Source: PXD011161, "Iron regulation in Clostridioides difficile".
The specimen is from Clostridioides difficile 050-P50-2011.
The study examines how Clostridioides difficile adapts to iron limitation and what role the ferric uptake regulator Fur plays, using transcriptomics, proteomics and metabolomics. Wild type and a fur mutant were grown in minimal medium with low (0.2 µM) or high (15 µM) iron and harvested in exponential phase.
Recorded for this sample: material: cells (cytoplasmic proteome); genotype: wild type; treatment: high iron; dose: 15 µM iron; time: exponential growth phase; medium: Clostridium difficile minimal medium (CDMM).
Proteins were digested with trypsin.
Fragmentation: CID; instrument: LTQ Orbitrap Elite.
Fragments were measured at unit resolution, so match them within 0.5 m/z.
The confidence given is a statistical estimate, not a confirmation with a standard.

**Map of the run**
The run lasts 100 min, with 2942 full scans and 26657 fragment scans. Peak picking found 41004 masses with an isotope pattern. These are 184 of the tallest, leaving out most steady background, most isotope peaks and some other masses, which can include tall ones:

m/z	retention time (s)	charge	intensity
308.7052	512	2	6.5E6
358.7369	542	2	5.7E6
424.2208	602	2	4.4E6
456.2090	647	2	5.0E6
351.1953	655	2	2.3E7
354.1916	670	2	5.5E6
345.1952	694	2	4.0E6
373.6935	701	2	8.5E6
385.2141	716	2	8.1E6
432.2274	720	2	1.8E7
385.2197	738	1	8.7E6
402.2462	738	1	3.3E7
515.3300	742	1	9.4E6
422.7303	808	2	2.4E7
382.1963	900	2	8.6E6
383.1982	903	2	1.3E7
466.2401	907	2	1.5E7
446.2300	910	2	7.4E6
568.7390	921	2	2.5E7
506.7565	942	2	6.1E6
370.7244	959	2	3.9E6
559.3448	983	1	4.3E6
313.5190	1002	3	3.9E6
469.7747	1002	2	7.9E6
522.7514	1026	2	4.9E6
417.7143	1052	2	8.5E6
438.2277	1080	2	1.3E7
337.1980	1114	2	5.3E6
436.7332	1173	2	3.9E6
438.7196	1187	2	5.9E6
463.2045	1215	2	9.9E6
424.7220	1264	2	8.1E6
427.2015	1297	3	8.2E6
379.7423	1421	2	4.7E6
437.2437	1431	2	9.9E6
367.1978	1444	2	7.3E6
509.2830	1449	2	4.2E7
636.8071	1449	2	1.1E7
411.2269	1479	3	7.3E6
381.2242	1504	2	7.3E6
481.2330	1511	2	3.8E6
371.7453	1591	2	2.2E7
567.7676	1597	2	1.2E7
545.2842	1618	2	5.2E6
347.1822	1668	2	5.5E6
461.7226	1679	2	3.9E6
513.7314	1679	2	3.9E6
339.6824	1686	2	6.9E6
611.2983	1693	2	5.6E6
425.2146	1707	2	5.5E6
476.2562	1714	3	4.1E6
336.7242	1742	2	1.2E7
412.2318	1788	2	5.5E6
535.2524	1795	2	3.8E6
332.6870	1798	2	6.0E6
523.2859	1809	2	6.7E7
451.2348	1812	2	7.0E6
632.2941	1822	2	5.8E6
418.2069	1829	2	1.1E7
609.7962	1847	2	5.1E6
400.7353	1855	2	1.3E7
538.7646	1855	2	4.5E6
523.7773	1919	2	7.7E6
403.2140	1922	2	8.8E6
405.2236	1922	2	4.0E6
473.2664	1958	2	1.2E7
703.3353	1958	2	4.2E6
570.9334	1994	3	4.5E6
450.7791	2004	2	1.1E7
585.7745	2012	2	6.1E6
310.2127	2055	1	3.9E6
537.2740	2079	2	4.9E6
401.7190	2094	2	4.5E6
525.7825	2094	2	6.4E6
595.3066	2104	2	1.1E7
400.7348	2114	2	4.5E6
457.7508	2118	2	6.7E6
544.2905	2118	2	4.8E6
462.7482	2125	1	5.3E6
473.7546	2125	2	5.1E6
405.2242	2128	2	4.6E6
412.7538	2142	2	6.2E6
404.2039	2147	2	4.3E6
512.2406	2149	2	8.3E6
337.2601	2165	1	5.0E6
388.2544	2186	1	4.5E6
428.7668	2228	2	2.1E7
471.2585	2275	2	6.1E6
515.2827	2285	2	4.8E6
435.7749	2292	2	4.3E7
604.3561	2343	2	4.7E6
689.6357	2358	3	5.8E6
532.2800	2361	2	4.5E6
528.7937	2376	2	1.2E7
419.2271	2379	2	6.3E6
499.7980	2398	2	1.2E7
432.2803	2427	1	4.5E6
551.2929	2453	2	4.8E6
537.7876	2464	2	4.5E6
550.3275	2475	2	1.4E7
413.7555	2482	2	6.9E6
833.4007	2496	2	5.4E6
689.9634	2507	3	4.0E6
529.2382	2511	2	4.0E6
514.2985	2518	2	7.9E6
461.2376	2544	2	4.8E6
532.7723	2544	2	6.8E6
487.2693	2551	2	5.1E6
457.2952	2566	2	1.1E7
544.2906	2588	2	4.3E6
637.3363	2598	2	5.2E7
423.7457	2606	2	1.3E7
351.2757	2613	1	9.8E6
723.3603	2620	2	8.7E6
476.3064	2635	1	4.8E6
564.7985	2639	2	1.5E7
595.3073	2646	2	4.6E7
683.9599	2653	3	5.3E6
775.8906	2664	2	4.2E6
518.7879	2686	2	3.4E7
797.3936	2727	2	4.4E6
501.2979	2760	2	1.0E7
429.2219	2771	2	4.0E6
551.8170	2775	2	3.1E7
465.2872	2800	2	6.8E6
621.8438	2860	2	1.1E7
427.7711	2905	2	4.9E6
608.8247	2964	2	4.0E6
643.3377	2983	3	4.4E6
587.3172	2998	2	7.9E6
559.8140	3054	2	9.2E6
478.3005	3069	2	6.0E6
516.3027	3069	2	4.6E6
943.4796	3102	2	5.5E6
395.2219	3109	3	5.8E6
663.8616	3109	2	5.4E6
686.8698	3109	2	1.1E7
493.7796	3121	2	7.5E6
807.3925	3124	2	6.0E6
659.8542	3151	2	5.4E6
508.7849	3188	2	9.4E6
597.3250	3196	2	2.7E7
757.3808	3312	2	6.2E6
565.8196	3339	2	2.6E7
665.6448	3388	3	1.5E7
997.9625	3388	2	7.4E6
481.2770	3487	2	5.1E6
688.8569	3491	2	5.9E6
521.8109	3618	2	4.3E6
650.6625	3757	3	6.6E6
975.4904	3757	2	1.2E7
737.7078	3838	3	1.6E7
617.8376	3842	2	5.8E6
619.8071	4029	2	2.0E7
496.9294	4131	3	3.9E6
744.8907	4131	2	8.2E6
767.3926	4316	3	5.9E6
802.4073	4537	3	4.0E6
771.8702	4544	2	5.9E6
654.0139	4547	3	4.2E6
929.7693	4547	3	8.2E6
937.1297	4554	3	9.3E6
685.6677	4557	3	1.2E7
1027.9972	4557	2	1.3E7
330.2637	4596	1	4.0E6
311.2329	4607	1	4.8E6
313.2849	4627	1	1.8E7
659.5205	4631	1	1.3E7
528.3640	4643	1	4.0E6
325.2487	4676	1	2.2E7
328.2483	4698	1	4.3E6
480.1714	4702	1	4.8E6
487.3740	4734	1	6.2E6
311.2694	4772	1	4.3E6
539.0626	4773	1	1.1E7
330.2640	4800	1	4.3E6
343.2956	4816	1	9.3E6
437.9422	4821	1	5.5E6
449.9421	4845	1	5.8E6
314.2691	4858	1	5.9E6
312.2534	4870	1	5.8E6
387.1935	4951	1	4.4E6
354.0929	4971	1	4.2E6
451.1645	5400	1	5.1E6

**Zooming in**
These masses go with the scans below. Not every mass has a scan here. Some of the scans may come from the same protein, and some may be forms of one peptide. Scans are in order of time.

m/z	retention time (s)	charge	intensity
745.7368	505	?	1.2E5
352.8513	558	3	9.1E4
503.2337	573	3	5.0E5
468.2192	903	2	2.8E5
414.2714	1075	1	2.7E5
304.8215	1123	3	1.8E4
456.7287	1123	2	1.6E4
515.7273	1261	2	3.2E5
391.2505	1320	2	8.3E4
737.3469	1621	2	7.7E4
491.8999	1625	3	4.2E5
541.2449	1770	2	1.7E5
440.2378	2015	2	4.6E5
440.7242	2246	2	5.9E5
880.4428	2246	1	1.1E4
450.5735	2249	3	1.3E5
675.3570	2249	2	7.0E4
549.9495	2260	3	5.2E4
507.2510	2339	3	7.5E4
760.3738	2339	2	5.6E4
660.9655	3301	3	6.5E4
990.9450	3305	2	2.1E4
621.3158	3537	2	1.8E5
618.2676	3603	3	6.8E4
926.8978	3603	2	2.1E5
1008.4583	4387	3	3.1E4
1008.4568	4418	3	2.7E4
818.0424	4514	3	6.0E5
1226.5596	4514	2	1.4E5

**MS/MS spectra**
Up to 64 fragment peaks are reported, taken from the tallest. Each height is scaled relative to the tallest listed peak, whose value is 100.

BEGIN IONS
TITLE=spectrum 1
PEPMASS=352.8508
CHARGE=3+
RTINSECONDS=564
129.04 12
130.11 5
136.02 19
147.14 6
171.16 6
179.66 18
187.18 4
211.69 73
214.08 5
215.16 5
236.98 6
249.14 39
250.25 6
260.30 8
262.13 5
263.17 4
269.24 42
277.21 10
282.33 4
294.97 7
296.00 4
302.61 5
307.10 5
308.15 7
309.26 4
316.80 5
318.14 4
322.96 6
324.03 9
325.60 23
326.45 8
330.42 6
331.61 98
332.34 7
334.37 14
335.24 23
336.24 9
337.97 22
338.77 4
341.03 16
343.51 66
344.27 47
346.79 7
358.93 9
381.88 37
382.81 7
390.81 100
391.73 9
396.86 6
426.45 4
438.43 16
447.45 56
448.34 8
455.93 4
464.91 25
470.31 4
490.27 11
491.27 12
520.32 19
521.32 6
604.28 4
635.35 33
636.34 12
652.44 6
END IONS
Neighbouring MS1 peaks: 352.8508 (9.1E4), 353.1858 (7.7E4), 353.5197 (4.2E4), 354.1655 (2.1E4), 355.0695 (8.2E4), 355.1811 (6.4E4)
Ranking:
1. YIKDDM(ox)KK	confident
Peak annotations: y6(2+) 390.81, y3(2+) 211.69, y7(2+) 447.45, y4(2+) 269.24, a2 249.14, b5 635.35, b4 520.32, Imm-Y 136.02, y7-H2O(2+) 438.43, y1-H2O 129.04, b5 iso1 636.34, b2 277.21, y1 147.14, y5 652.44, b4 iso1 521.32

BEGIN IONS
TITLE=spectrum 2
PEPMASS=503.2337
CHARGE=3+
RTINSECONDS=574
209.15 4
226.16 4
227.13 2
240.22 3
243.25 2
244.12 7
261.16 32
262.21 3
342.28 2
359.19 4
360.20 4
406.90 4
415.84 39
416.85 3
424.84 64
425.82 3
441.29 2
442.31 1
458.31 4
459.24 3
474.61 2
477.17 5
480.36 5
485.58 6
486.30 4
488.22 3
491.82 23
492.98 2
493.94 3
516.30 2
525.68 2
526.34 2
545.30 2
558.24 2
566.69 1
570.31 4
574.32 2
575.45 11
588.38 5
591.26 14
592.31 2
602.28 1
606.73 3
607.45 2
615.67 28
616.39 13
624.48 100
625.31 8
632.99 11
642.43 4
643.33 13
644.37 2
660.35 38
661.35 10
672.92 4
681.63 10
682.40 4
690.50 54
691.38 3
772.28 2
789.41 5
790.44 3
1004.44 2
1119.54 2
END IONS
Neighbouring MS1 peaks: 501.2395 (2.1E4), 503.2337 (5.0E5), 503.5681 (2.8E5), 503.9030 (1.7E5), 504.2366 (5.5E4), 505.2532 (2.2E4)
Ranking:
1. KDDVSDEKNTDNK	confident
Peak annotations: b11(2+) 624.48, y7(2+) 424.84, y12(2+) 690.50, b6 660.35, y2 261.16, b11-H2O(2+) or b11-NH3(2+) 615.67, y5 591.26, b6-NH3 643.33, y10(2+) 575.45, y11(2+) 632.99, b12(2+) or y12-H2O(2+) 681.63, b6 iso1 661.35, b7 789.41, y4 477.17, y6(2+) 360.20, b4 458.31, b2-H2O 226.16, b7 iso1 790.44, b4-NH3 441.29, y5 iso1 592.31, b6-NH3 iso1 644.37, b5 545.30

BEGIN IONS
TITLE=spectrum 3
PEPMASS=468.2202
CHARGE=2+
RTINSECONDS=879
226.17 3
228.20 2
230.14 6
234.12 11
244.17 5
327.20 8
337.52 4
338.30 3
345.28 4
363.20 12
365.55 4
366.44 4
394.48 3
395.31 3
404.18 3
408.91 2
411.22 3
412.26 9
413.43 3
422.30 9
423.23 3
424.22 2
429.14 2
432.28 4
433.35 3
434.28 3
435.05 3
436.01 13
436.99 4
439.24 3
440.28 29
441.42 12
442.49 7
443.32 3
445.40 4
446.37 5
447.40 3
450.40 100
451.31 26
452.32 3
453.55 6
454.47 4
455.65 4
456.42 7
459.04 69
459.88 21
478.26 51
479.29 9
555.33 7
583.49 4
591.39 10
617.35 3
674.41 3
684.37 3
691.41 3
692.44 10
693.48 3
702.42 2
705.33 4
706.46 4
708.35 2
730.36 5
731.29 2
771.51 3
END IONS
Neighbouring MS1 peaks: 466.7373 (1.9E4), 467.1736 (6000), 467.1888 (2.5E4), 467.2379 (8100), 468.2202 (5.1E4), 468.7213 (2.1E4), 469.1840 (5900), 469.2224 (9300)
Ranking:
1. ENTLDESK	confident
Peak annotations: parent-H2O(2+) 459.04, y4 478.26, b4-H2O 440.28, y3 363.20, y2 234.12, y6 692.44, y5 591.39, y4 iso1 479.29, b3-H2O 327.20, b5-H2O 555.33, b2 244.17, y6 iso1 693.48, b6-H2O 684.37, b2-H2O 226.17, b6 702.42

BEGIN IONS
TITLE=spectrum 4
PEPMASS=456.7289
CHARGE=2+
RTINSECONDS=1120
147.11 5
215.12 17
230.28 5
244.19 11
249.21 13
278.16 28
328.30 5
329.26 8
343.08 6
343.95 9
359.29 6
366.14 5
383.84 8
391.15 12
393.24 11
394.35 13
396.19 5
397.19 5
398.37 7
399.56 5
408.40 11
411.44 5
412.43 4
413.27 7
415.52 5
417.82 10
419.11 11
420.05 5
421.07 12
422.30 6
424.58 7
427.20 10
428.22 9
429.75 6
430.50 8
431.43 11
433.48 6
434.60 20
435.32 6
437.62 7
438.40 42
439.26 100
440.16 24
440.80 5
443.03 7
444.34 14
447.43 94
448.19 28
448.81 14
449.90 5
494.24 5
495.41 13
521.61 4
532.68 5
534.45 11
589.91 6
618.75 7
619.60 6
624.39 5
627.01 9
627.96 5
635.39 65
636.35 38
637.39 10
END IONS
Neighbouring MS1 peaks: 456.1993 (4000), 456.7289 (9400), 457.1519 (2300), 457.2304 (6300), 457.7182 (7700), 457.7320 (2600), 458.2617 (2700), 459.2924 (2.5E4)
Ranking:
1. YIKDDMK	probable
Peak annotations: parent-H2O(2+) 447.43, b5 635.39, y5 636.35, y2 278.16, a2 249.21, y3 393.24, y5 iso1 637.39, y1 147.11

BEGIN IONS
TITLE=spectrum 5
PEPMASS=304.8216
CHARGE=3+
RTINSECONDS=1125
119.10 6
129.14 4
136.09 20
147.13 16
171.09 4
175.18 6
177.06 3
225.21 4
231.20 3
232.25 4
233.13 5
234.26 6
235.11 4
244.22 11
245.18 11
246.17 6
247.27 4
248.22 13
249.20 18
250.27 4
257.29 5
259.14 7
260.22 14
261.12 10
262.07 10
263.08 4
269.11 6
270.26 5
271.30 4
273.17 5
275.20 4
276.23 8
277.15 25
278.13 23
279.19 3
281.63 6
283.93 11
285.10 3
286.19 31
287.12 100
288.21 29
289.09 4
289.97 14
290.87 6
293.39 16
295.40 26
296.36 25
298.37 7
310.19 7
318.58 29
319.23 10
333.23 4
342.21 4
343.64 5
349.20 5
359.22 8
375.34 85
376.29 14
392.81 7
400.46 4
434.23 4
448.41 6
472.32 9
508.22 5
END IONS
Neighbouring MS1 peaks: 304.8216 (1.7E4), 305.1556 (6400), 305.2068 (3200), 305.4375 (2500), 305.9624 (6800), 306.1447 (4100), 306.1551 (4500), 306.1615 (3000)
Compared with scan 1, this peptide measures about 144.09 Da lighter. Shared peaks include that scan's b2 and y1. Moved by the same mass, divided by the ion's charge: that scan's y5 to 508.22 (y4 here), y7(2+) to 375.34 (y6(2+) here).
Ranking:
1. YIKDDMK	confident
Peak annotations: y6(2+) 375.34, y5(2+) or b5(2+) 318.58, b2 277.15, Imm-Y 136.09, a2 249.20, y1 147.13, y4 508.22

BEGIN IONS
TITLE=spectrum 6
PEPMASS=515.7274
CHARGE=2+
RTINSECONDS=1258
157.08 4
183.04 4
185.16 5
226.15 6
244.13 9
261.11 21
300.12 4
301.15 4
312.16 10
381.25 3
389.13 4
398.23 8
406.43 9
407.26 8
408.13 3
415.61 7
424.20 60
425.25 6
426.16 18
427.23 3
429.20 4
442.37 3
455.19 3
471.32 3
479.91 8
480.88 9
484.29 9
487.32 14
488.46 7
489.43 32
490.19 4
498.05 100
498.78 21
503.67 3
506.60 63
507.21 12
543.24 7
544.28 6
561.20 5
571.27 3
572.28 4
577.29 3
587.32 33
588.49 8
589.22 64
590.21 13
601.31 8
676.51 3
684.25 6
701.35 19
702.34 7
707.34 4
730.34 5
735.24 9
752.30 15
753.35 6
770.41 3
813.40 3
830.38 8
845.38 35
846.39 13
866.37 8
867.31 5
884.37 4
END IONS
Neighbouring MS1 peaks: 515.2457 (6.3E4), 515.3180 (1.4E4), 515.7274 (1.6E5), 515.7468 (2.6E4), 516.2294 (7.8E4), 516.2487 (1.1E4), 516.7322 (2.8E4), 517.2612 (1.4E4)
Ranking:
1. EAENYYNK	confident
Peak annotations: b5-H2O 589.22, parent-H2O(2+) 506.60, y3 424.20, y4 587.32, y2 261.11, y5 701.35, b4-H2O 426.16, b6-H2O 752.30, b3-H2O 312.16, y2-NH3 244.13, b7-H2O 866.37, y4 iso1 588.49, y6 830.38, y5 iso1 702.34, y3 iso1 425.25, y5-NH3 684.25, b2-H2O 183.04, b6 770.41, y6-NH3 813.40

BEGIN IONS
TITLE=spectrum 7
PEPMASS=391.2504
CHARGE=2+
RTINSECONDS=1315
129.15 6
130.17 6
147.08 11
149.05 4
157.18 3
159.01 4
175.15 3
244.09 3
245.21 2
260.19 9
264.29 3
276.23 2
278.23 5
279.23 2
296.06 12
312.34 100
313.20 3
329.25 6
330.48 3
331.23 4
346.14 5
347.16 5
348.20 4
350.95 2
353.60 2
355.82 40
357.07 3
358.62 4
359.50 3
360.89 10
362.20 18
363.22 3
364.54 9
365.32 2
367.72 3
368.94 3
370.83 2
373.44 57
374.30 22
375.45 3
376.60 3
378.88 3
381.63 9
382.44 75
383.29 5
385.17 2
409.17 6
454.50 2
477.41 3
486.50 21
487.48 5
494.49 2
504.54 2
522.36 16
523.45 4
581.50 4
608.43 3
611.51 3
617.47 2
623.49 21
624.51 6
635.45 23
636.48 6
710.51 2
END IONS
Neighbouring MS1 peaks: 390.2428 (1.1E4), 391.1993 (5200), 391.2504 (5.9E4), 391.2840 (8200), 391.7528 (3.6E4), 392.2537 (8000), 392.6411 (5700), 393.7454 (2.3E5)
Ranking:
1. ASHILIK	probable
2. ASHILLK	unlikely
The I/L forms fit the peaks equally well.
Peak annotations (best match): y5(2+) 312.34, parent-H2O(2+) 382.44, y3 373.44, y6(2+) 355.82, b6 635.45, y4 486.50, y5 623.49, b5 522.36, b3 296.06, y1 147.08, y2 260.19, b6 iso1 636.48, y5 iso1 624.51, y1-NH3 130.17, b4 409.17, y1-H2O 129.15, y4 iso1 487.48, b3-H2O 278.23, b5 iso1 523.45, b2 159.01, b6-H2O 617.47, y6 710.51

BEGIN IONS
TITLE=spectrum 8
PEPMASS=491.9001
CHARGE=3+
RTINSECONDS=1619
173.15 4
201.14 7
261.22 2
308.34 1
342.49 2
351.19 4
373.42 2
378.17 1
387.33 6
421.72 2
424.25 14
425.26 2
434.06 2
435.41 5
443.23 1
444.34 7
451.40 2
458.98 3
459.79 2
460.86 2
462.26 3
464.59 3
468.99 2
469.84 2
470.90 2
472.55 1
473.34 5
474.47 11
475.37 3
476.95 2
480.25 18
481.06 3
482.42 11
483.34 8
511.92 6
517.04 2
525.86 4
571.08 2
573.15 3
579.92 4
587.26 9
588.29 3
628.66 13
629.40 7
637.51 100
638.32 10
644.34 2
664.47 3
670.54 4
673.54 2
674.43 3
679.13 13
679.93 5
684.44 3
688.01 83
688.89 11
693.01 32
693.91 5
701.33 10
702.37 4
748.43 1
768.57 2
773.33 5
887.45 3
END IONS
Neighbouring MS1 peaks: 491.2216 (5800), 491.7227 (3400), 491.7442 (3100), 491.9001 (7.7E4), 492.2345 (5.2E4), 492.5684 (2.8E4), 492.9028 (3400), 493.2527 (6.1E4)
Relative to scan 6, this peptide measures about 443.24 Da heavier. Shared peaks include that scan's y3, y4 and y5.
Ranking:
1. VTDKEAENYYNK	confident
Peak annotations: y10(2+) 637.51, y11(2+) 688.01, y3 424.25, y11-H2O(2+) or y11-NH3(2+) 679.13, y5 701.33, y4 587.26, b2 201.14, b7(2+) 387.33, b7 773.33, b9(2+) 525.86, y5(2+) 351.19, y9(2+) 579.92, y5 iso1 702.37, a2 173.15, y4 iso1 588.29, b8 887.45, b11(2+) 664.47, y3 iso1 425.26, b6 644.34

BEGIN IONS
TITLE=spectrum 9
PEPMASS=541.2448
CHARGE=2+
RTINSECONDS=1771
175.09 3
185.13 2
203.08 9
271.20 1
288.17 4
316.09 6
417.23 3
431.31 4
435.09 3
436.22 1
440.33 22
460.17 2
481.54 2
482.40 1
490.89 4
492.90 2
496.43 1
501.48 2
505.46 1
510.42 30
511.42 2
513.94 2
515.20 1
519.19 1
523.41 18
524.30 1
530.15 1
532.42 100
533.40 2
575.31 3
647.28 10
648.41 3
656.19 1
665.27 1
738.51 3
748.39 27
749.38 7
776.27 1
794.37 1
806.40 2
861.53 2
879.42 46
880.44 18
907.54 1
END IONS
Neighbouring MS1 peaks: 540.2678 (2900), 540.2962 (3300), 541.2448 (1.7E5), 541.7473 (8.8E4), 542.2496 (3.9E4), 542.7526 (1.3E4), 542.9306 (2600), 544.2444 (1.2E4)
Ranking:
1. TTMTDDEIR	confident
Peak annotations: parent-H2O(2+) 532.42, y7 879.42, y6 748.39, y7(2+) 440.33, y7 iso1 880.44, y5 647.28, b2 203.08, y6 iso1 749.38, b3-H2O 316.09, y7-H2O(2+) 431.31, y8(2+) 490.89, y2 288.17, b4 435.09, y5 iso1 648.41, b2-H2O 185.13, b6 665.27, b4 iso1 436.22

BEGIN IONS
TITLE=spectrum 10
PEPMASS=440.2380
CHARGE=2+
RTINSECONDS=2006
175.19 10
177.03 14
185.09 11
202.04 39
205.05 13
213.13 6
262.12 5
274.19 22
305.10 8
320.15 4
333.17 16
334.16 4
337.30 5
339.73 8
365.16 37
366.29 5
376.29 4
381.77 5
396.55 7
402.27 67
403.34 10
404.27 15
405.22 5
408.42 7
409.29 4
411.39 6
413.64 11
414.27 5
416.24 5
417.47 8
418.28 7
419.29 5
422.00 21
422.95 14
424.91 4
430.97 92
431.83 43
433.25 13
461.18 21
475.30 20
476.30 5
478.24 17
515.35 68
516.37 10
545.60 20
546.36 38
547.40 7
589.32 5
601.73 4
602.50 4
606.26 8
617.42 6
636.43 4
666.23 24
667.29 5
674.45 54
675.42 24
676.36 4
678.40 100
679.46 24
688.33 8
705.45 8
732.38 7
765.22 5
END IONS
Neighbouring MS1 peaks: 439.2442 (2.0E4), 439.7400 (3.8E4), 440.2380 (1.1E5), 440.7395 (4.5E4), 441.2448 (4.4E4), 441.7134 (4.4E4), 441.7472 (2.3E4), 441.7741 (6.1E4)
Ranking:
1. SNYLQVR	confident
Peak annotations: y5 678.40, parent-H2O(2+) 430.97, y4 515.35, y3 402.27, b2 202.04, b3 365.16, y5 iso1 679.46, y2 274.19, b4-NH3 461.18, b4 478.24, b2-NH3 185.09, y1 175.19, y3 iso1 403.34, y4 iso1 516.37, y5(2+) 339.73, b6-NH3 688.33, b6 705.45, b5 606.26, b3 iso1 366.29, b5-NH3 589.32

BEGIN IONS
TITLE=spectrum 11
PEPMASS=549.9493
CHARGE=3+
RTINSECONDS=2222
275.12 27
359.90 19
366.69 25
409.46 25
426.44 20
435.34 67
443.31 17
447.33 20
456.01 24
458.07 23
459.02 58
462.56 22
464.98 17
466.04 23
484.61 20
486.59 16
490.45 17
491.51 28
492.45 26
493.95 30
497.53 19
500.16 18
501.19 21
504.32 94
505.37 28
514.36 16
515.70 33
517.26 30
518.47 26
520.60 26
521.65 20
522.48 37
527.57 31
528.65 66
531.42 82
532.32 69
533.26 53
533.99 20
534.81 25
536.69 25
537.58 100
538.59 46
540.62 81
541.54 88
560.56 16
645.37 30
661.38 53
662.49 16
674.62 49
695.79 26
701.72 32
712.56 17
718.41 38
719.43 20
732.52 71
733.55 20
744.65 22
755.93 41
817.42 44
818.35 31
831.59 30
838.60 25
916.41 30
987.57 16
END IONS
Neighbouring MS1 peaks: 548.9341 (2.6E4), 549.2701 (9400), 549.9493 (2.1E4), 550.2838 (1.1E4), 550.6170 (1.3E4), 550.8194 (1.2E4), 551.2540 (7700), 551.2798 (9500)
Ranking:
1. HYNSSEVVATIGDKK	confident
Peak annotations: y7 732.52, b8(2+) 459.02, y6 661.38, y13(2+) 674.62, b7 817.42, y14(2+) 755.93, b6 718.41, b8 916.41, y8 831.59, y2 275.12, b7(2+) 409.46, y7(2+) 366.69, y9(2+) 466.04, b6 iso1 719.43, y4 447.33, y7 iso1 733.55, b6(2+) 359.90, y5 560.56, y6 iso1 662.49, b9 987.57

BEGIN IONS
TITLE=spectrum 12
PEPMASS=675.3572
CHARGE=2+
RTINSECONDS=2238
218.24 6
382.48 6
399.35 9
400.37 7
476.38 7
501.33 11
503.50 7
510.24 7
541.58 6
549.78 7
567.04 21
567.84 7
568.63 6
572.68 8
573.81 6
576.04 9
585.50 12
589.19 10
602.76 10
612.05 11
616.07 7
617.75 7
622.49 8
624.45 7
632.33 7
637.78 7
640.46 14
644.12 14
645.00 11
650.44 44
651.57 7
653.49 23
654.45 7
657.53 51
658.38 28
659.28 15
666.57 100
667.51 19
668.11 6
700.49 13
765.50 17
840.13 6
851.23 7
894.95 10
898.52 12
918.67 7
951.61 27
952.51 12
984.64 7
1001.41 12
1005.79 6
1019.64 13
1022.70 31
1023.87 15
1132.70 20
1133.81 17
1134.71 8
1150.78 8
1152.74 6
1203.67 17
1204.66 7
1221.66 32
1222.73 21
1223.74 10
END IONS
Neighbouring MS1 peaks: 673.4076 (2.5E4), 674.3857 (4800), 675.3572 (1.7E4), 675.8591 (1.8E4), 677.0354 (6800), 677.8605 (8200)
Ranking:
1. KAQAGEDFATLAK	confident
Peak annotations: parent-H2O(2+) 666.57, y6 650.44, y12 1221.66, y10 1022.70, y9 951.61, y12 iso1 1222.73, b11(2+) or y11-H2O(2+) 567.04, b11 1132.70, b12 1203.67, b11 iso1 1133.81, y7 765.50, y10 iso1 1023.87, b7 700.49, b10 1019.64, y9 iso1 952.51, b6 585.50, y11(2+) 576.04, b4 399.35, y11 1150.78, b9 918.67, y5 503.50, y9(2+) 476.38, y6 iso1 651.57, b4-NH3 382.48, y2 218.24

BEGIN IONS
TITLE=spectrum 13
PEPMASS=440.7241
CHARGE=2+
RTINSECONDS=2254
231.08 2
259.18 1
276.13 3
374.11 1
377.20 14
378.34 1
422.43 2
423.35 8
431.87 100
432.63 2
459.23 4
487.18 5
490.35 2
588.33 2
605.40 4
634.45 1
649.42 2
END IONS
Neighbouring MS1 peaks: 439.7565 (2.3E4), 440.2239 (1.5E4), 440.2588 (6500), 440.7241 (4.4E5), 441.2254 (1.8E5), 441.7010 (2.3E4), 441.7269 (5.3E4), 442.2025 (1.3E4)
Ranking:
1. QFDLTEK	confident
Peak annotations: parent-H2O(2+) 431.87, y3 377.20, b4-NH3 487.18, b3-NH3 374.11, y3 iso1 378.34

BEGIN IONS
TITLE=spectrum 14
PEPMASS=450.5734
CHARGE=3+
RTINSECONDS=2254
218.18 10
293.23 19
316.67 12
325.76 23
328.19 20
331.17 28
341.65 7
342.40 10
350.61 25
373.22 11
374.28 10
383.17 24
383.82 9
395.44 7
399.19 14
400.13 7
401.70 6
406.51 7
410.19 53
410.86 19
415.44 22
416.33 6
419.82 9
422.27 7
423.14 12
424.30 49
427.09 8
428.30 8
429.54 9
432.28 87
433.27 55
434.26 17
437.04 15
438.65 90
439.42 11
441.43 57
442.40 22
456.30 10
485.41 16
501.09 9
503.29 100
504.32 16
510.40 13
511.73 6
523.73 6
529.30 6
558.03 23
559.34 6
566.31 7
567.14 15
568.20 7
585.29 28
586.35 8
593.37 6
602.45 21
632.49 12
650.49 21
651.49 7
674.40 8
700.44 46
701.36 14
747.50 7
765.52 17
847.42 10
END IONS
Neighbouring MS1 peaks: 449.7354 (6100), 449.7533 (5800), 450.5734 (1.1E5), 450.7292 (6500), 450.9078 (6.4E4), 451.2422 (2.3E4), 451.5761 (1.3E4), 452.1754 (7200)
The same neutral mass as scan 12, at another charge and at about the same time. Shared peaks include that scan's b4, b6, b7, y2, y5, y6 and y7.
Ranking:
1. KAQAGEDFATLAK	confident
Peak annotations: y5 503.29, y4 432.28, b8(2+) 424.30, b7 700.44, y3 331.17, b6 585.29, b7(2+) 350.61, y7(2+) 383.17, y6(2+) 325.76, y6 650.49, b12(2+) or y12-H2O(2+) 602.45, b3 328.19, b6(2+) 293.23, y7 765.52, y5 iso1 504.32, b4 399.19, b7 iso1 701.36, b10(2+) 510.40, b8 847.42, y2 218.18, b5 456.30, b6 iso1 586.35, a5 428.30, y6 iso1 651.49, b7-H2O(2+) 341.65, y10(2+) 511.73, b12-H2O(2+) 593.37

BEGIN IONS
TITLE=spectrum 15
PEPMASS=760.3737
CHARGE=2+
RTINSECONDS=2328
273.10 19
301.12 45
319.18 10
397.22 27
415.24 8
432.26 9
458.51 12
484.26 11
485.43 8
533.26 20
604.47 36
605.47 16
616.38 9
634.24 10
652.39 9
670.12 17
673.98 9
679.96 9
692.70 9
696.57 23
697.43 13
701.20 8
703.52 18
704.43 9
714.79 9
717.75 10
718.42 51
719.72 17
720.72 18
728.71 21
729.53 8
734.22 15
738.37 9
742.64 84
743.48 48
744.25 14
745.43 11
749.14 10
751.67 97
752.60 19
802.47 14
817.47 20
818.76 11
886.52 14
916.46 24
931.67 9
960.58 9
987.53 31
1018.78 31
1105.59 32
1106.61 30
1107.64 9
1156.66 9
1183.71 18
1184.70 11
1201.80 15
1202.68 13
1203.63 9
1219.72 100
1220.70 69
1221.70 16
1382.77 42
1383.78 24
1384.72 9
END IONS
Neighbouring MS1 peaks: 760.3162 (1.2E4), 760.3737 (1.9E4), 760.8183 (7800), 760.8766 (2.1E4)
Against scan 11, the neutral mass is about 128.09 Da lighter. The peaks in common include scan 11's b6, b7, b8 and b9. Moved by the same mass: scan 11's y4 to 319.18 (y3 here), y5 to 432.26 (y4 here), y6 to 533.26 (y5 here), y7 to 604.47 (y6 here), y8 to 703.52 (y7 here).
Ranking:
1. HYNSSEVVATIGDK	confident
Peak annotations: y12 1219.72, parent-H2O(2+) 751.67, y12 iso1 1220.70, b6 718.42, b2 301.12, y13 1382.77, y6 604.47, y11 1105.59, b9 987.53, y10 1018.78, b3-H2O 397.22, b8 916.46, y13 iso1 1383.78, b7 817.47, y5 533.26, a2 273.10, y7 703.52, b11-H2O 1183.71, y6 iso1 605.47, b11 1201.80, y8 802.47, b11 iso1 1202.68, b4-H2O 484.26, y3 319.18, y9 931.67, y4 432.26, y7 iso1 704.43, b6-NH3 701.20, b3 415.24

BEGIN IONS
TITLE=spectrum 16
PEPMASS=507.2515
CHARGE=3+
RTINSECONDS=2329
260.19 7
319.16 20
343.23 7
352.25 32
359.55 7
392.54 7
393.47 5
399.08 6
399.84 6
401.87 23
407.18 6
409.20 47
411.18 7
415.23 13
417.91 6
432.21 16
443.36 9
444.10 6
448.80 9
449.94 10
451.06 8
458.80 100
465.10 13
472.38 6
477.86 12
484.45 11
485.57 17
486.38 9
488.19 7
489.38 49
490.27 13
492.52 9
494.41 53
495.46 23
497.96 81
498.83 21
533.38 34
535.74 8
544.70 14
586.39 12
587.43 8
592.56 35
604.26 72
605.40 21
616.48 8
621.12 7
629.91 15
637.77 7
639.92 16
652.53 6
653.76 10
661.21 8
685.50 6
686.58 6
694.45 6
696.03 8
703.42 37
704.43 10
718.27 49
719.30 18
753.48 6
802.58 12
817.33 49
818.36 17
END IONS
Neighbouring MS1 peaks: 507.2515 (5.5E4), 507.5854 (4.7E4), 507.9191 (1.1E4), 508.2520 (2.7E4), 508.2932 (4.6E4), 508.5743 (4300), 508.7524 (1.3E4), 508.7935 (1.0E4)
The same neutral mass as scan 15, in a different charge state and at about the same time. Shared peaks include that scan's b6, b7, y3, y4, y5, y6, y7 and y8.
Ranking:
1. HYNSSEVVATIGDK	confident
Peak annotations: b8(2+) 458.80, y6 604.26, b9(2+) 494.41, b6 718.27, b7 817.33, b7(2+) 409.20, y7 703.42, y5 533.38, y7(2+) 352.25, y8(2+) 401.87, y6 iso1 605.40, y3 319.16, b6 iso1 719.30, b7 iso1 818.36, y4 432.21, b12(2+) 629.91, b10(2+) 544.70, b3 or y4-NH3 415.23, y8 802.58, y7 iso1 704.43, b10-H2O(2+) 535.74, y7-H2O(2+) 343.23

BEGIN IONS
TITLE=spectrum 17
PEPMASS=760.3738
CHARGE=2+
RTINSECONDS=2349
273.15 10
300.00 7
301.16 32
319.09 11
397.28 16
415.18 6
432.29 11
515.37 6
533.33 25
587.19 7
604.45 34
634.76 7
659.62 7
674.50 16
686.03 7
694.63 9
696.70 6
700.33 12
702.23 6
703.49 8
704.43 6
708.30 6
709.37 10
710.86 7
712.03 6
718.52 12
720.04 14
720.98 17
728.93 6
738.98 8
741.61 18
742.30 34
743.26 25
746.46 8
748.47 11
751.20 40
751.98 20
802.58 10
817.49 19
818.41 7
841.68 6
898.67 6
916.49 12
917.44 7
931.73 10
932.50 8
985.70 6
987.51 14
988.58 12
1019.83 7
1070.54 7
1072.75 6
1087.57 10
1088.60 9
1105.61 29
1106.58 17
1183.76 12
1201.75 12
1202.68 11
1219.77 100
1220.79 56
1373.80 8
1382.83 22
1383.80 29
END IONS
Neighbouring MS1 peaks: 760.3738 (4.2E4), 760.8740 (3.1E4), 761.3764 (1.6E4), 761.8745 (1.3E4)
The same precursor as scan 15 and at about the same time. Recurring here: that scan's y5, y6, y7, y8, y9, y11, y12 and y13.
Ranking:
1. HYNSSEVVATIGDK	confident
Peak annotations: y12 1219.77, y12 iso1 1220.79, parent-H2O(2+) 751.20, y6 604.45, b2 301.16, y11 1105.61, y5 533.33, y13 1382.83, b7 817.49, y11 iso1 1106.58, b3-H2O 397.28, b9 987.51, b8 916.49, b6-H2O 700.33, b6 718.52, b11 1201.75, b11-H2O 1183.76, y3 319.09, y4 432.29, a2 273.15, y8 802.58, y9 931.73, b13 1373.80, y7 703.49, b8 iso1 917.44, b7 iso1 818.41, b10-H2O 1070.54, y5-H2O 515.37, b3 415.18, b8-H2O 898.67

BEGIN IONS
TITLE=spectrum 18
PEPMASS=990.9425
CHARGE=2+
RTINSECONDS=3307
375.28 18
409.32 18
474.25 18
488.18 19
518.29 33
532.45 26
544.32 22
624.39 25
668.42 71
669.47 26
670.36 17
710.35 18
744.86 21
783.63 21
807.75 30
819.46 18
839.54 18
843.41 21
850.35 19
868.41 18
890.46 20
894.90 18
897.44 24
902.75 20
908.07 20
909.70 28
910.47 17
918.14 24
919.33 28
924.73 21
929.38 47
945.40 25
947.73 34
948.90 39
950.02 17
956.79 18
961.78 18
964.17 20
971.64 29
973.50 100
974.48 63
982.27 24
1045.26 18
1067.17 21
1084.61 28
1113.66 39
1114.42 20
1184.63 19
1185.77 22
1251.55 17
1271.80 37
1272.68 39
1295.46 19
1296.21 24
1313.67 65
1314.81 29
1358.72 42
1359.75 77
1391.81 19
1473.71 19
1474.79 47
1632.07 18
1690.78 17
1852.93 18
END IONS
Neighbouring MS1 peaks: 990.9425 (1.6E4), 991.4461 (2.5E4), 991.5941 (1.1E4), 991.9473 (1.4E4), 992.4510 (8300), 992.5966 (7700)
Ranking:
1. KYSEDSSAESGGDLGFFGK	confident
Peak annotations: y6 668.42, b13 1313.67, y14 1358.72, y11 1113.66, y13 1271.80, b13 iso1 1314.81, b10 1084.61, y6 iso1 669.47, parent-H2O(2+) 982.27, y9 897.44, b18(2+) or y18-H2O(2+) 918.14, y7 783.63, y15 1473.71, y12 1184.63, b8 868.41, y18 1852.93, b6 710.35

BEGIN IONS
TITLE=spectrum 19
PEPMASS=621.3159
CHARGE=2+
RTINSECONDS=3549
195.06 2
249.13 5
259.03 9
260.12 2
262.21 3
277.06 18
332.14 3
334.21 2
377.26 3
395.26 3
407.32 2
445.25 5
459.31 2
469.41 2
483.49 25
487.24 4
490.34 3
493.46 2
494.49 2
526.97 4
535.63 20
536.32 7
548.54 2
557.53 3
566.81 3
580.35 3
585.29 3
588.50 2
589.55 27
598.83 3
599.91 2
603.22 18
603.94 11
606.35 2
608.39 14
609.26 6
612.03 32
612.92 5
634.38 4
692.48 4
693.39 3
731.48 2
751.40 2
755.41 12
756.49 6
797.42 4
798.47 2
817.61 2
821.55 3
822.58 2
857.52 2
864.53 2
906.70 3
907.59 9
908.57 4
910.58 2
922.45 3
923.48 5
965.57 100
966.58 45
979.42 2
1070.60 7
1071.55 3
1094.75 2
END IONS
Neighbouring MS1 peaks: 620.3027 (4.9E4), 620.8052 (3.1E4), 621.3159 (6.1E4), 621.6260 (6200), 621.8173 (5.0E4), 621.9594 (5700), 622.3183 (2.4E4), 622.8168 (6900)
Ranking:
1. M(ox)EPLFYLNAK	confident
Peak annotations: y8 965.57, y8 iso1 966.58, parent-H2O(2+) 612.03, y8(2+) 483.49, b2 277.06, y5 608.39, y6 755.41, b2-H2O 259.03, y5 iso1 609.26, y6 iso1 756.49, y4 445.25, a2 249.13, b6 797.42, b4 487.24, b5 634.38, y3 332.14, b6 iso1 798.47, a4 459.31, y9 1094.75, a5 606.35, b7 910.58

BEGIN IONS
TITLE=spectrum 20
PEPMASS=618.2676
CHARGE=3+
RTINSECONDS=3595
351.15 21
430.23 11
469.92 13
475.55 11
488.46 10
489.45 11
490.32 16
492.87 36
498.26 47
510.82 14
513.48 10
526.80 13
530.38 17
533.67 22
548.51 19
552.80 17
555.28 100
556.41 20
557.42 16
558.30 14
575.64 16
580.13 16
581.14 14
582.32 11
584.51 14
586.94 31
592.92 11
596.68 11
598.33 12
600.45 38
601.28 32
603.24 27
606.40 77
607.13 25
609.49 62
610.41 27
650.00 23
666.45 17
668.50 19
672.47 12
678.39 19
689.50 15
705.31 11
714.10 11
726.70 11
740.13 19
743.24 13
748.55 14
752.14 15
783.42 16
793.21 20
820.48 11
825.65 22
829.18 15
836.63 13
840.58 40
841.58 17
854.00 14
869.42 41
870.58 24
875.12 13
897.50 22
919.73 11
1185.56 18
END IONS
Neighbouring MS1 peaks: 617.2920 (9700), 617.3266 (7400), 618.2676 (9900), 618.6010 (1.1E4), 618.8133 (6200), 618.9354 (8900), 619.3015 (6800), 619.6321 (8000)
Against scan 18, the neutral mass is about 128.09 Da lighter. Shared peaks include that scan's y6, y7 and y9. Shifted by that mass: scan 18's b8 to 740.13 (b7 here), b13 to 1185.56 (b12 here).
Ranking:
1. YSEDSSAESGGDLGFFGK	confident
Peak annotations: y5 555.28, y4 498.26, b8 869.42, y8 840.58, y10(2+) 492.87, b8 iso1 870.58, b13(2+) 650.00, b16(2+) 825.65, y9 897.50, y3 351.15, y5 iso1 556.41, y6 668.50, b14(2+) 678.39, b7 740.13, b12 1185.56, y8 iso1 841.58, y7 783.42, b15(2+) 752.14, b17(2+) 854.00, y12(2+) 592.92

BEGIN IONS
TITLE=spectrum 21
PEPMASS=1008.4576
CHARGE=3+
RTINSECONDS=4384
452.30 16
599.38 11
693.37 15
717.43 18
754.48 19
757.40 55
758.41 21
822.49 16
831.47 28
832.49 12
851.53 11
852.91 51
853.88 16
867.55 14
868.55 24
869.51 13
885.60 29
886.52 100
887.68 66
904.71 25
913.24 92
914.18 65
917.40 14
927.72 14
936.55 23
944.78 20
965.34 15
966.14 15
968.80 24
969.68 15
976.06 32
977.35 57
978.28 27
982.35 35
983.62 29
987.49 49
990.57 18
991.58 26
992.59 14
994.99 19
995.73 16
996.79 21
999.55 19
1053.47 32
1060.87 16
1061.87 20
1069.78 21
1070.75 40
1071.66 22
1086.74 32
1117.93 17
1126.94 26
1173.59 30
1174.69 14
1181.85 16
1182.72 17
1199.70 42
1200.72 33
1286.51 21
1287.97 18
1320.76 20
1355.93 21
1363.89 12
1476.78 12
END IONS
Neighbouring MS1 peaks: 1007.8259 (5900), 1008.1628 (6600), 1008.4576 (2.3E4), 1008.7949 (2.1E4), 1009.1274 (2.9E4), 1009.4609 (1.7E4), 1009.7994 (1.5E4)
Ranking:
1. ISITNDQLDAQYNNLM(ox)SSIESAM(diox)GMTK	possible
2. ISITNDQLDAQYNNLM(ox)SSIESAMGM(diox)TK	possible
These differ only in where the modification sits.
Peak annotations (best match): y8 886.52, y16(2+) 913.24, y8 iso1 887.68, y17(2+) 977.35, y7 757.40, b15(2+) 852.91, b11 1199.70, b11 iso1 1200.72, y10 1086.74, y11 1173.59, b8 885.60, y15(2+) 831.47, y20(2+) 1126.94, b8-NH3 or y8-H2O 868.55, y24(2+) 1355.93, y7 iso1 758.41, b19(2+) 1069.78, y12 1320.76, b7-H2O 754.48, y9 999.55, y13(2+) 717.43, b11-NH3 1182.72, y15-H2O(2+) 822.49, b8-H2O 867.55, y11 iso1 1174.69, b13 1476.78, y5 599.38

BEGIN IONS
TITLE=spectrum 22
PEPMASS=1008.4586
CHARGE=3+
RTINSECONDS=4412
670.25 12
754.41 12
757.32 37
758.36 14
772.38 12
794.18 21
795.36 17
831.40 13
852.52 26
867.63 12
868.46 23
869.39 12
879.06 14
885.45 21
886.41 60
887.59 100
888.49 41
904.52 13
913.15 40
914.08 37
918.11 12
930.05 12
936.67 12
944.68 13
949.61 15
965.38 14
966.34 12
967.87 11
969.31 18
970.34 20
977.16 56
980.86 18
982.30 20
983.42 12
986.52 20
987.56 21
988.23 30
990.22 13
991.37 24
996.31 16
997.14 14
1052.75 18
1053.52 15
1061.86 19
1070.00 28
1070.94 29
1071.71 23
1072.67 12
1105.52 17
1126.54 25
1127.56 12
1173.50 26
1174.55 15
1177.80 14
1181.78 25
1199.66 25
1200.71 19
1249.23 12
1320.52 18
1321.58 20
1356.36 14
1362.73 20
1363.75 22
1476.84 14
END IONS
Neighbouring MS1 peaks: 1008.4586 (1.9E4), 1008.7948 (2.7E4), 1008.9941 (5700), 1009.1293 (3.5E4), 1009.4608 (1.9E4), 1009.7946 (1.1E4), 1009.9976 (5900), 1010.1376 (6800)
Ranking:
1. ISITNDQLDAQYNNLM(ox)SSIESAM(diox)GMTK	unlikely
2. ISITNDQLDAQYNNLM(ox)SSIESAMGM(diox)TK	unlikely
These differ only in where the modification sits.
Peak annotations (best match): y8 886.41, y17(2+) 977.16, y16(2+) 913.15, y7 757.32, y19(2+) or b19(2+) 1070.00, y11 1173.50, b15(2+) 852.52, y20(2+) 1126.54, b11 1199.66, b8-NH3 or y8-H2O 868.46, b8 885.45, b12 1362.73, b11 iso1 1200.71, y12 1320.52, y11 iso1 1174.55, y7 iso1 758.36, b21(2+) 1177.80, y15(2+) 831.40, b7-H2O 754.41, b7 772.38, y6 670.25

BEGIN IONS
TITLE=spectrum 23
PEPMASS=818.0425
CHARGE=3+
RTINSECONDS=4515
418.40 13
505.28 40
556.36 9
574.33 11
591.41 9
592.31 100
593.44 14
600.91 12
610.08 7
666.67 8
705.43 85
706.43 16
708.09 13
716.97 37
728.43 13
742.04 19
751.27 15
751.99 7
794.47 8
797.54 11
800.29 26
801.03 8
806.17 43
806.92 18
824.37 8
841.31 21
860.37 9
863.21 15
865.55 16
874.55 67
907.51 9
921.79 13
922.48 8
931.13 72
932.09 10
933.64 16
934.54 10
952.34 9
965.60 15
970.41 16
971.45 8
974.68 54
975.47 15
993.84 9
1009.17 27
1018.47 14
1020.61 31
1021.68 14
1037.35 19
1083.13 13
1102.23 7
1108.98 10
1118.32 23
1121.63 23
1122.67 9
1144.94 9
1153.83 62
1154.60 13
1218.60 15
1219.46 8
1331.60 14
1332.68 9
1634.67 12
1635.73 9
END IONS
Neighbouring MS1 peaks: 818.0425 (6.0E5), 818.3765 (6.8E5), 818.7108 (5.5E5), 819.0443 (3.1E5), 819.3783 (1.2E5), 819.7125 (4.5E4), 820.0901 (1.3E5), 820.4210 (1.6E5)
Ranking:
1. SYESNM(ox)IETM(ox)ITSDILSSEAAK	confident
Peak annotations: y6 592.31, y7 705.43, b16(2+) 931.13, b15(2+) 874.55, b21(2+) 1153.83, b17(2+) 974.68, y15(2+) 806.17, y5 505.28, b12(2+) 716.97, y10 1020.61, b18-H2O(2+) 1009.17, b20(2+) 1118.32, y11 1121.63, b7 841.31, y19(2+) 1037.35, y14(2+) 742.04, b15-H2O(2+) 865.55, y7 iso1 706.43, b8 970.41, y9 933.64, b17-H2O(2+) 965.60, b10 1218.60, y16(2+) 863.21, y6 iso1 593.44, b11 1331.60, y10 iso1 1021.68, y4 418.40, b12-H2O(2+) 708.09, b6 728.43, b14 1634.67, y15-H2O(2+) 797.54, y6-H2O 574.33, y9 iso1 934.54, b8-H2O 952.34, y11 iso1 1122.67, b14 iso1 1635.73, b11 iso1 1332.68, y18(2+) 993.84, b11(2+) 666.67, b8 iso1 971.45, b7-NH3 824.37, b10 iso1 1219.46, b10(2+) 610.08

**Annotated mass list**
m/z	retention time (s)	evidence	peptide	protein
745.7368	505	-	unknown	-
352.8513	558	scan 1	YIKDDM(ox)KK	prsA
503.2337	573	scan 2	KDDVSDEKNTDNK	prsA
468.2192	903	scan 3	ENTLDESK	prsA
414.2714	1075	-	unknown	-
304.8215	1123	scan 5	YIKDDMK	prsA
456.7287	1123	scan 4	YIKDDMK	prsA
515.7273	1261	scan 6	EAENYYNK	prsA
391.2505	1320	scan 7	ASHILIK	prsA
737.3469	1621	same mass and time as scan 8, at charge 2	VTDKEAENYYNK	prsA
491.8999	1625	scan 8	VTDKEAENYYNK	prsA
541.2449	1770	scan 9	TTMTDDEIR	prsA
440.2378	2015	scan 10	SNYLQVR	prsA
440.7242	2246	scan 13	QFDLTEK	prsA
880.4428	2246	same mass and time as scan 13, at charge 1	QFDLTEK	prsA
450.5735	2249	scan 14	KAQAGEDFATLAK	prsA
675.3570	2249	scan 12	KAQAGEDFATLAK	prsA
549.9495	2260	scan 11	HYNSSEVVATIGDKK	prsA
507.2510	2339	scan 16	HYNSSEVVATIGDK	prsA
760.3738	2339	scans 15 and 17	HYNSSEVVATIGDK	prsA
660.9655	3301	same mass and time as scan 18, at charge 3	KYSEDSSAESGGDLGFFGK	prsA
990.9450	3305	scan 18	KYSEDSSAESGGDLGFFGK	prsA
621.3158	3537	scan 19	M(ox)EPLFYLNAK	prsA
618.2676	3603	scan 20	YSEDSSAESGGDLGFFGK	prsA
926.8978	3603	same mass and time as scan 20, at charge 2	YSEDSSAESGGDLGFFGK	prsA
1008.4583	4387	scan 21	ISITNDQLDAQYNNLM(ox)SSIESAM(diox)GMTK (site uncertain)	prsA
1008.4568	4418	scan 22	ISITNDQLDAQYNNLM(ox)SSIESAM(diox)GMTK (only a guess)	prsA, if the peptide is right
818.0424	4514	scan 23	SYESNM(ox)IETM(ox)ITSDILSSEAAK	prsA
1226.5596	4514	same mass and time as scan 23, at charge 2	SYESNM(ox)IETM(ox)ITSDILSSEAAK	prsA

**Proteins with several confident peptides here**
- Scans 1, 2, 3, 4, 5, 6, 7, 8, 9, 10, 11, 12, 13, 14, 15, 16, 17, 18, 19, 20, 21 and 23: 18 peptides of peptidylprolyl isomerase (prsA, A0A069ATU8). These scans cover residues 9-16, 25-37, 84-98, 108-148, 151-177, 183-197, 211-222, 225-238 and 265-296 of its 380 residues. Scan 22 may belong here too.